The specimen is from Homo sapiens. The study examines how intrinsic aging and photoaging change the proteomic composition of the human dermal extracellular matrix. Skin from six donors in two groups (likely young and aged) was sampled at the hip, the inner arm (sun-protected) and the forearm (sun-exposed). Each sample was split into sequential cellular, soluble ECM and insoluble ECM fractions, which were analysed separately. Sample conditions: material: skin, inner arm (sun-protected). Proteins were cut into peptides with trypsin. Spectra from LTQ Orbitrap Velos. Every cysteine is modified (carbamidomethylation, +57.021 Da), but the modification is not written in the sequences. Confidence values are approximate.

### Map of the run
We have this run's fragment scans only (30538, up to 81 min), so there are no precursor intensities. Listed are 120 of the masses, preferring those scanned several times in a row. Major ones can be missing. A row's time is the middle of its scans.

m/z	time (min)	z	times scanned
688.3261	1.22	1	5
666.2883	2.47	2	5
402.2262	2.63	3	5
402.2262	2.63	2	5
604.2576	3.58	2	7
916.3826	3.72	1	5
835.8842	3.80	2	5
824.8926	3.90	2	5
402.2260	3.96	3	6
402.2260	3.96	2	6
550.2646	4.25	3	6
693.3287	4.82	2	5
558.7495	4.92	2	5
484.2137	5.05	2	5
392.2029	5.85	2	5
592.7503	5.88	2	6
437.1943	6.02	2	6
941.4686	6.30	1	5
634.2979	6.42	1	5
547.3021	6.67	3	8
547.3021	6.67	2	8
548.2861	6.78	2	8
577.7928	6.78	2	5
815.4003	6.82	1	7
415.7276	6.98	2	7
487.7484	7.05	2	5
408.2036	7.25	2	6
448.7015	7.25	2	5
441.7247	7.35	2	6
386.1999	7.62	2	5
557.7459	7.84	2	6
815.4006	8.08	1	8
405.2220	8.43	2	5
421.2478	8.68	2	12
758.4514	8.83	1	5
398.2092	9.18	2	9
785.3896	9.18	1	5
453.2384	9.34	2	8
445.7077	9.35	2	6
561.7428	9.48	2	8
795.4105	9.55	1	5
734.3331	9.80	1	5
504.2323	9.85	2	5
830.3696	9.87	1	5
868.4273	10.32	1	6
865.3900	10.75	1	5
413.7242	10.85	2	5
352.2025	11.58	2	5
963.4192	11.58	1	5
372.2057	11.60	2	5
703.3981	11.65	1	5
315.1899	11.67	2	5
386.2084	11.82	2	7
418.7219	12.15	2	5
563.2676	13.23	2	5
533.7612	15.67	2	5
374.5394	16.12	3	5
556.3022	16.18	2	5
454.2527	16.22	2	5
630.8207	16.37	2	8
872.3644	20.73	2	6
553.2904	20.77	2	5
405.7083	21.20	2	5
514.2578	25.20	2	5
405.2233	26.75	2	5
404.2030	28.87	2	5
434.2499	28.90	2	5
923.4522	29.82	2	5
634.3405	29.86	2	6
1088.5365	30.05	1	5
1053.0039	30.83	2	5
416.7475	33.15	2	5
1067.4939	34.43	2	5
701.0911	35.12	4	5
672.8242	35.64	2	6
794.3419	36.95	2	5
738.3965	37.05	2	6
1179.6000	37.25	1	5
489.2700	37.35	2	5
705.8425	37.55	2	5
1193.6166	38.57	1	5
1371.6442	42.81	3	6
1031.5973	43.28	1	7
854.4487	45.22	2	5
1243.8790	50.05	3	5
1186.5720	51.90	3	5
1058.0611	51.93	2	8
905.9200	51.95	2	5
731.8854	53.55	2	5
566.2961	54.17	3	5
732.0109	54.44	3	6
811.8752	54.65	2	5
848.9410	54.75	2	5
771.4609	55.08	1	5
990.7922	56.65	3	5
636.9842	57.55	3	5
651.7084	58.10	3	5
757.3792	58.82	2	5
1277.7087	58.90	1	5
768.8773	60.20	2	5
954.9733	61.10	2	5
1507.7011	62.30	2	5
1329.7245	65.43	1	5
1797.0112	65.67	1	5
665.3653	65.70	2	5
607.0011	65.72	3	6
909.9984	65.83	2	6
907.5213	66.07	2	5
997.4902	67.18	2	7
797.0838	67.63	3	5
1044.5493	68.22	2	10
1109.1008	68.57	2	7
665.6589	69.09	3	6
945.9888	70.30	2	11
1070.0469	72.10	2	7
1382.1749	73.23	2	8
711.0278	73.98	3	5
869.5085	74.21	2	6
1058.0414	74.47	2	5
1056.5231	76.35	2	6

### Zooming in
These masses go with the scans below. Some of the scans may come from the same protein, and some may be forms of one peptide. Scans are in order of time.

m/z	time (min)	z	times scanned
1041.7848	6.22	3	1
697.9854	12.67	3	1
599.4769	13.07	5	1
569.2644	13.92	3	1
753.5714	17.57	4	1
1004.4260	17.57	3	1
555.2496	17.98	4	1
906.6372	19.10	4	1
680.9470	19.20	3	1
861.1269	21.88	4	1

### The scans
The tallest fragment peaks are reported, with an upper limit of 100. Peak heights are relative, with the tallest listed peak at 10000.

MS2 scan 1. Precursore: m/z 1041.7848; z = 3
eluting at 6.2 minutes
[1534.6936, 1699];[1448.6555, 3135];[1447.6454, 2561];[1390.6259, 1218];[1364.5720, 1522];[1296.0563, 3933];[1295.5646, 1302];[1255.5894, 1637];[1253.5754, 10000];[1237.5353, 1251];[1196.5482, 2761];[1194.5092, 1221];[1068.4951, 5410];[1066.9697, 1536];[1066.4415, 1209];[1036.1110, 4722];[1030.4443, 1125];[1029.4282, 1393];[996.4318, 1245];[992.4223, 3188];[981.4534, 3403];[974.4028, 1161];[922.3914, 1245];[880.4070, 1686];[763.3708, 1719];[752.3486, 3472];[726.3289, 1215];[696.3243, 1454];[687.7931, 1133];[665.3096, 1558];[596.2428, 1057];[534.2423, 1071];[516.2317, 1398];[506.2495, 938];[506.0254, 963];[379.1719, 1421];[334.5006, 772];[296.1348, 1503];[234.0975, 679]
Proposed peptide: HGTTHGQTGDTSGHSQSGHGQSTQSGSSTTGR
Estimated probability: 90%
From: Filaggrin-2 (FLG2, Q5D862)
Ions assigned: [(1253.5754, "y13+"), (1068.4951, "y11+"), (1036.1110, "p-NH3+++"), (1296.0563, "y27++ isotope"), (752.3486, "y8+"), (981.4534, "y10+"), (992.4223, "b10+"), (1448.6555, "y15+ isotope"), (1196.5482, "y12+"), (1447.6454, "y15+"), (1534.6936, "y16+"), (880.4070, "y9+"), (665.3096, "y7+"), (296.1348, "b3+"), (379.1719, "b4-H2O+"), (516.2317, "b5-H2O+"), (1295.5646, "y27++"), (1237.5353, "b13+"), (1194.5092, "y25-NH3++"), (1390.6259, "y14+"), (974.4028, "b10-H2O+"), (687.7931, "b14++"), (534.2423, "b5+"), (506.2495, "a5+")]

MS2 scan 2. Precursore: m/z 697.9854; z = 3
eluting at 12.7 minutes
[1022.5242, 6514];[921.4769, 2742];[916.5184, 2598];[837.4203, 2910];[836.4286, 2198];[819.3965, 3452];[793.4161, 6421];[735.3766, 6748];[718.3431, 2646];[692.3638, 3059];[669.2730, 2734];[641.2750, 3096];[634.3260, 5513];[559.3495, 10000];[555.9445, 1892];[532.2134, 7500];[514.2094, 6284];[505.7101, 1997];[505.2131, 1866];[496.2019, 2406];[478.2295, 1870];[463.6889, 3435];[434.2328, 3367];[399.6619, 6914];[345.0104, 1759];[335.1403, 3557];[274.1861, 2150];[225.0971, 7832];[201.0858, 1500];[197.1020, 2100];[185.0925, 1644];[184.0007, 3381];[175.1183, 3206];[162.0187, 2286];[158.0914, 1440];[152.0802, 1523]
Proposed peptide: HSYSGHEQTTQ[+0.9840]TGSRTTGR
Estimated probability: 65%
Alternative assignments: HSYSGHEQ[+0.9840]TTQTGSRTTGR, 5%
From: Filaggrin-2 (FLG2, Q5D862), if the peptide is right
Ions assigned (first sequence): [(225.0971, "b2+"), (532.2134, "b5+"), (399.6619, "b7++"), (514.2094, "b9++"), (335.1403, "b6++"), (463.6889, "b8++"), (434.2328, "y4+"), (175.1183, "y1+"), (641.2750, "a6+"), (669.2730, "b6+"), (197.1020, "a2+"), (505.7101, "b9-H2O++ isotope"), (505.2131, "b9-H2O++"), (158.0914, "y1-NH3+")]

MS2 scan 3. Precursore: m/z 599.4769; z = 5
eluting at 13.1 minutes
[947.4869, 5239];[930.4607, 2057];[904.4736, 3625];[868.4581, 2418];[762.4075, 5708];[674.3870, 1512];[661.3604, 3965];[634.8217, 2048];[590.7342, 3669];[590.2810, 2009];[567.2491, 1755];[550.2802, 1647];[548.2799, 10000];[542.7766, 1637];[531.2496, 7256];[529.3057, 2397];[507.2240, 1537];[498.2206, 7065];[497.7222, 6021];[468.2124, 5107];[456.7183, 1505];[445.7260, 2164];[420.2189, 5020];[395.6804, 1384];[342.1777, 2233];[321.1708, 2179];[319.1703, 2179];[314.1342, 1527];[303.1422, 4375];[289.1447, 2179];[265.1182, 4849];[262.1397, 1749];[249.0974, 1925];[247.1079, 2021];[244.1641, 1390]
Proposed peptide: HQTTHGQTGDTTEHGHPSHGQTIQTGSR
Estimated probability: 90%
From: Filaggrin-2 (FLG2, Q5D862)
Ions assigned: [(548.2799, "y5+"), (531.2496, "y5-NH3+"), (762.4075, "y7+"), (947.4869, "y9+"), (420.2189, "y4+"), (303.1422, "b5++"), (661.3604, "y6+"), (319.1703, "y3+"), (930.4607, "y9-NH3+"), (634.8217, "y12++"), (249.0974, "b2-NH3+"), (542.7766, "y10++"), (395.6804, "b7++")]

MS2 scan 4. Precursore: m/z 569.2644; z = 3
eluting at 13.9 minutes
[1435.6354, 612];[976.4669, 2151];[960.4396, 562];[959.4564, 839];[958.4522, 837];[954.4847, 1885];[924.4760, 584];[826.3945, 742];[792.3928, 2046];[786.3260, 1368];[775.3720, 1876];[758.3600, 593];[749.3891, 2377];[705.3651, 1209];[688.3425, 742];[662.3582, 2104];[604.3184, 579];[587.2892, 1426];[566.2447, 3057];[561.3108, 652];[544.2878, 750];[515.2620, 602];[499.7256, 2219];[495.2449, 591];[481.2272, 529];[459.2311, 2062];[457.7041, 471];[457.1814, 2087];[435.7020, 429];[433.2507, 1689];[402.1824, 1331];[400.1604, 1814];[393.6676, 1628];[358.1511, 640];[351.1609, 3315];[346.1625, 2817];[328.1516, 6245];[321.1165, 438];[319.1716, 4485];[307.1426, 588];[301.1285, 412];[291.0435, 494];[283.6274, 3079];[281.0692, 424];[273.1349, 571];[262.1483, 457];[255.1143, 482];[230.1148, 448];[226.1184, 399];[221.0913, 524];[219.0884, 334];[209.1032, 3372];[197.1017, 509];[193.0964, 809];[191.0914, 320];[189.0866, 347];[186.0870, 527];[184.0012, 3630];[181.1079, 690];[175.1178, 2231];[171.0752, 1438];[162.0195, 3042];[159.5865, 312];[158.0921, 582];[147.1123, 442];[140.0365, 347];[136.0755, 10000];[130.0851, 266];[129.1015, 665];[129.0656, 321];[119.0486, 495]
Proposed peptide: HAHYGYGQSTQR[+0.9840]GSR
Estimated probability: 99%
From: Filaggrin-2 (FLG2, Q5D862)
Ions assigned: [(136.0755, "imm(Y)"), (328.1516, "b3-H2O+"), (319.1716, "y3+"), (209.1032, "b2+"), (283.6274, "b5++"), (566.2447, "b5+"), (346.1625, "b3+"), (175.1178, "y1+"), (459.2311, "y4-NH3+"), (792.3928, "y7+"), (775.3720, "y7-NH3+"), (393.6676, "b7++"), (171.0752, "internal ST-H2O"), (587.2892, "y5-NH3+"), (786.3260, "b7+"), (705.3651, "y6+"), (959.4564, "y9-H2O+"), (193.0964, "internal YG-CO"), (688.3425, "y6-NH3+"), (181.1079, "a2+"), (358.1511, "internal HYG"), (158.0921, "y1-NH3+"), (604.3184, "y5+"), (273.1349, "internal HY-CO"), (960.4396, "y9-NH3+"), (186.0870, "internal GQ"), (221.0913, "internal YG"), (255.1143, "b4++"), (457.7041, "b8++"), (262.1483, "y2+"), (230.1148, "y4-NH3++"), (301.1285, "internal HY"), (189.0866, "internal ST"), (191.0914, "b2-H2O+")]

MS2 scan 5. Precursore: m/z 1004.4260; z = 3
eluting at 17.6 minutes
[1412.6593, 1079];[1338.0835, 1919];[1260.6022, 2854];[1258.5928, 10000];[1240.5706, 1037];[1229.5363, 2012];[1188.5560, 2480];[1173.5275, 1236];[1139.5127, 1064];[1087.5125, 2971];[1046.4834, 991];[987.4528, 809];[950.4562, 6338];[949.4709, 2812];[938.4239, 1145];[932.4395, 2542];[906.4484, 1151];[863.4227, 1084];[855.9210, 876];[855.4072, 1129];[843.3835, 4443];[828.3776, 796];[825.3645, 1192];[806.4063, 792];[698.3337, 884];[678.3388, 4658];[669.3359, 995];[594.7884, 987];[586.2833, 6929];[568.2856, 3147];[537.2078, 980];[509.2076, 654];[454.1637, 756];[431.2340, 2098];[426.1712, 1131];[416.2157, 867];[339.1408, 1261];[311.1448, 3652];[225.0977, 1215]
Proposed peptide: GSGHSEYSDSEGYSGVSHTHSGHTHGQAR
Estimated probability: 99%
From: Filaggrin-2 (FLG2, Q5D862)
Ions assigned: [(950.4562, "y9+"), (311.1448, "a4+"), (568.2856, "y5+"), (1087.5125, "y10+"), (932.4395, "y9-H2O+"), (1188.5560, "y11+"), (431.2340, "y4+"), (339.1408, "b4+"), (938.4239, "y18++"), (426.1712, "b5+"), (863.4227, "y8+"), (1412.6593, "y13+"), (669.3359, "y6+"), (1046.4834, "y20++"), (594.7884, "y11++"), (537.2078, "b6-H2O+"), (828.3776, "y16++"), (806.4063, "y7+")]

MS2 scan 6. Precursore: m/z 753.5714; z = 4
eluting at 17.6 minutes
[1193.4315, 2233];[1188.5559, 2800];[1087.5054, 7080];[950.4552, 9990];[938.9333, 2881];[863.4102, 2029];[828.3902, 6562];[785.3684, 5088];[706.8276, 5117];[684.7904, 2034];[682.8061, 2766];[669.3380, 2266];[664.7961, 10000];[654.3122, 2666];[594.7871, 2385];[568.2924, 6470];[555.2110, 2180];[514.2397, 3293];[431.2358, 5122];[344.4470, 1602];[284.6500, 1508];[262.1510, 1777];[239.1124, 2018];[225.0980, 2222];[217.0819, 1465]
The same neutral mass as scan 5, at another charge and at about the same time. Shared peaks include scan 5's y5+, y6+, y8+, y9+, y10+, y11+, y11++ and y16++.
Proposed peptide: GSGHSEYSDSEGYSGVSHTHSGHTHGQAR
Estimated probability: 90%
From: Filaggrin-2 (FLG2, Q5D862)
Ions assigned: [(950.4552, "y9+"), (1087.5054, "y10+"), (828.3902, "y16++"), (568.2924, "y5+"), (431.2358, "y4+"), (706.8276, "y13++"), (1188.5559, "y11+"), (654.3122, "y12-H2O++"), (594.7871, "y11++"), (669.3380, "y6+"), (1193.4315, "b12+"), (225.0980, "internal HS"), (555.2110, "b6+"), (863.4102, "y8+"), (239.1124, "internal HT"), (284.6500, "y5++"), (217.0819, "internal SE")]

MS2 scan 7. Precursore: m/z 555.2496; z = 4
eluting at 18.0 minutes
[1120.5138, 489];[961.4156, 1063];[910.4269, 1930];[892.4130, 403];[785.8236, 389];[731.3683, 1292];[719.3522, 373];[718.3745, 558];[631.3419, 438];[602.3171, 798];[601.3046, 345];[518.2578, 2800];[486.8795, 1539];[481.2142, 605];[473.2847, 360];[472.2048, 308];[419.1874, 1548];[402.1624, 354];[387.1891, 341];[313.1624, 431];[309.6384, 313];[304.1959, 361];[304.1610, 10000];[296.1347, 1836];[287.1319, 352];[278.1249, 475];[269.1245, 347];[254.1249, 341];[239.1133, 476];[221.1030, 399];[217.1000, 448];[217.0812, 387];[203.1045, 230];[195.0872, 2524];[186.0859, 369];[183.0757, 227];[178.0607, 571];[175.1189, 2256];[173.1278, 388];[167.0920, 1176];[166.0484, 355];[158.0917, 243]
Proposed peptide: GHTHGQAGSQHGESESIVDER
Estimated probability: 99%
From: Filaggrin-2 (FLG2, Q5D862)
Ions assigned: [(304.1610, "y2+"), (518.2578, "y4+"), (195.0872, "b2+"), (175.1189, "y1+"), (296.1347, "b3+"), (419.1874, "y3+"), (167.0920, "a2+"), (961.4156, "b10+"), (481.2142, "b10++"), (718.3745, "y6+"), (1120.5138, "y10+"), (239.1133, "internal HT"), (278.1249, "b3-H2O+"), (217.1000, "b4++"), (631.3419, "y5+"), (221.1030, "internal HT-H2O"), (785.8236, "b16-NH3++"), (217.0812, "internal ES"), (186.0859, "internal GQ"), (402.1624, "y3-NH3+"), (287.1319, "y2-NH3+"), (309.6384, "b6++"), (472.2048, "b5-H2O+"), (158.0917, "y1-NH3+")]

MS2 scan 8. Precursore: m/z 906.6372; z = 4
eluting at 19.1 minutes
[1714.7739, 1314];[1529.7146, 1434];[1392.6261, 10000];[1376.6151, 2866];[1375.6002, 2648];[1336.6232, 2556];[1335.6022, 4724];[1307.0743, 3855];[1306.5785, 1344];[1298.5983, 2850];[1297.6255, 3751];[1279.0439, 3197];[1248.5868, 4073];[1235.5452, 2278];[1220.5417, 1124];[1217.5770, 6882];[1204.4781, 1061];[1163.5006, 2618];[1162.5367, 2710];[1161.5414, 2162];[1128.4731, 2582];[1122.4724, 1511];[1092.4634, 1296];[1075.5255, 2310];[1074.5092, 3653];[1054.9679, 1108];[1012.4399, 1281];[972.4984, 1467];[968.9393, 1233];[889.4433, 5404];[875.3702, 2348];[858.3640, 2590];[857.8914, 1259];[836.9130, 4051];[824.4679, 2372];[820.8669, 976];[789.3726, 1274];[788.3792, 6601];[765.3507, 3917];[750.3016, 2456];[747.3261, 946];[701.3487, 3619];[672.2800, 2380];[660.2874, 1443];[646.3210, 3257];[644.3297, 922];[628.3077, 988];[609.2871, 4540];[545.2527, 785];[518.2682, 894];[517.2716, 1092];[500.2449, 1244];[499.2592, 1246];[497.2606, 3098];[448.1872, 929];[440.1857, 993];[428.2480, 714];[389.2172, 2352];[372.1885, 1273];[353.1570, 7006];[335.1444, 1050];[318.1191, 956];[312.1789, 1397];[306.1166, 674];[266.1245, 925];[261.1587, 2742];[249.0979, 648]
Proposed peptide: SHQSSYGQHGSGSSQSSGYGQHGSSSGQTSGFGQHR
Estimated probability: 99%
From: Filaggrin-2 (FLG2, Q5D862)
Ions assigned: [(1392.6261, "y14+"), (353.1570, "b3+"), (788.3792, "y7+"), (889.4433, "y8+"), (1335.6022, "y13+"), (1248.5868, "y12+"), (765.3507, "y15++"), (1307.0743, "y27++ isotope"), (1074.5092, "y10+"), (701.3487, "y6+"), (497.2606, "y4+"), (1376.6151, "y14-NH3+ isotope"), (1162.5367, "y11+ isotope"), (1375.6002, "y14-NH3+"), (672.2800, "b6-H2O+"), (875.3702, "b8+"), (1161.5414, "y11+"), (1529.7146, "y15+"), (312.1789, "y2+"), (1306.5785, "y27++"), (1714.7739, "y17+"), (1012.4399, "b9+"), (857.8914, "y17++"), (500.2449, "y9-H2O++"), (1054.9679, "y21++"), (335.1444, "b3-H2O+"), (440.1857, "b4+"), (820.8669, "y16-NH3++"), (266.1245, "internal HQ"), (644.3297, "y5+")]

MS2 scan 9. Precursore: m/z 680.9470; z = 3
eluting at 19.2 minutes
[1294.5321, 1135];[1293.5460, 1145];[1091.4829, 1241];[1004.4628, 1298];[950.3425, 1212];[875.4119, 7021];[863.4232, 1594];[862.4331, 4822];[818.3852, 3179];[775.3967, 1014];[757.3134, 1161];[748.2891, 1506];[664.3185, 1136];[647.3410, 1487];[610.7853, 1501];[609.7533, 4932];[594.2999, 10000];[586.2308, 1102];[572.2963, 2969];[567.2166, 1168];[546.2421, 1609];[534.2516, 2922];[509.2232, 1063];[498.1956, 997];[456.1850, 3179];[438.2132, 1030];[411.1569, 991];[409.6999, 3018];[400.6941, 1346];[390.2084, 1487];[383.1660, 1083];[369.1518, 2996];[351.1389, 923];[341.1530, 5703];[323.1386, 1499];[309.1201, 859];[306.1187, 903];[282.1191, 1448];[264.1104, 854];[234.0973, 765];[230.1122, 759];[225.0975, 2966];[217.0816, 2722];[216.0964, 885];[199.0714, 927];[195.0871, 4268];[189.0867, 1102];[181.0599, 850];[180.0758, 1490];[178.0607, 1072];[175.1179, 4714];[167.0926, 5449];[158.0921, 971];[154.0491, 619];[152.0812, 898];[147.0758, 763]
Proposed peptide: SSGHSEYSDSEGHSGFSQR
Estimated probability: 99%
From: Filaggrin-2 (FLG2, Q5D862)
Ions assigned: [(594.2999, "y5+"), (875.4119, "y8+"), (167.0926, "internal GH-CO"), (175.1179, "y1+"), (195.0871, "internal GH"), (456.1850, "b5+"), (818.3852, "y7+"), (409.6999, "y7++"), (369.1518, "b4+"), (225.0975, "internal HS"), (217.0816, "internal SE"), (546.2421, "y10++"), (748.2891, "b7+"), (390.2084, "y3+"), (282.1191, "internal SGH"), (400.6941, "y7-H2O++"), (1004.4628, "y9+"), (1091.4829, "y10+"), (950.3425, "b9+"), (567.2166, "b6-H2O+"), (1293.5460, "y12+"), (189.0867, "internal SE-CO"), (438.2132, "y8++"), (158.0921, "y1-NH3+"), (199.0714, "internal SE-H2O"), (351.1389, "b4-H2O+"), (216.0964, "internal SQ"), (264.1104, "internal SGH-H2O"), (147.0758, "a2+")]

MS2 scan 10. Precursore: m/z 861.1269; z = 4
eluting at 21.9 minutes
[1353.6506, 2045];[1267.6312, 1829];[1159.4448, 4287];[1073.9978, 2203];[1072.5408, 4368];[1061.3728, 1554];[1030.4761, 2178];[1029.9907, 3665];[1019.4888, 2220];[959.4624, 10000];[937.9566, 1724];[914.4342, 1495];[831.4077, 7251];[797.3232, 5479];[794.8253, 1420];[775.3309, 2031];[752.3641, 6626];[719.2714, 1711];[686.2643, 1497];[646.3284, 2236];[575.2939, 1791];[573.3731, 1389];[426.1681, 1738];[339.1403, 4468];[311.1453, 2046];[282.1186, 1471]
Proposed peptide: GSGHSESSDSEVHSWGSHTHSGHIQGQAGSQQR
Estimated probability: 90%
From: Filaggrin-2 (FLG2, Q5D862)
Ions assigned: [(959.4624, "y9+"), (831.4077, "y8+"), (339.1403, "b4+"), (1072.5408, "y10+"), (1159.4448, "b12+"), (1029.9907, "y19++"), (646.3284, "y6+"), (311.1453, "a4+"), (1353.6506, "y13+"), (575.2939, "y5+"), (426.1681, "b5+"), (282.1186, "internal SGH")]

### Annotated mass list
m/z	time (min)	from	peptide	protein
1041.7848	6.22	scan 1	HGTTHGQTGDTSGHSQSGHGQSTQSGSSTTGR	FLG2
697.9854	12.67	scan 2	HSYSGHEQTTQ[+0.9840]TGSRTTGR (uncertain)	FLG2, if the peptide is right
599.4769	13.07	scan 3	HQTTHGQTGDTTEHGHPSHGQTIQTGSR	FLG2
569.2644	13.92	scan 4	HAHYGYGQSTQR[+0.9840]GSR	FLG2
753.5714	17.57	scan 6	GSGHSEYSDSEGYSGVSHTHSGHTHGQAR	FLG2
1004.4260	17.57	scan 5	GSGHSEYSDSEGYSGVSHTHSGHTHGQAR	FLG2
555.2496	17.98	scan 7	GHTHGQAGSQHGESESIVDER	FLG2
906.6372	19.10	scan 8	SHQSSYGQHGSGSSQSSGYGQHGSSSGQTSGFGQHR	FLG2
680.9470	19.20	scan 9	SSGHSEYSDSEGHSGFSQR	FLG2
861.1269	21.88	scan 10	GSGHSESSDSEVHSWGSHTHSGHIQGQAGSQQR	FLG2

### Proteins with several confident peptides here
- Scans 1, 3, 4, 5, 6, 7, 8, 9 and 10: 8 peptides of Filaggrin-2 (FLG2, Q5D862). These scans cover residues 840-875, 1725-1753, 1800-1818, 1823-1875, 1919-1946, 2232-2246 and 2252-2284 of its 2391 residues. Scan 2 may belong here too.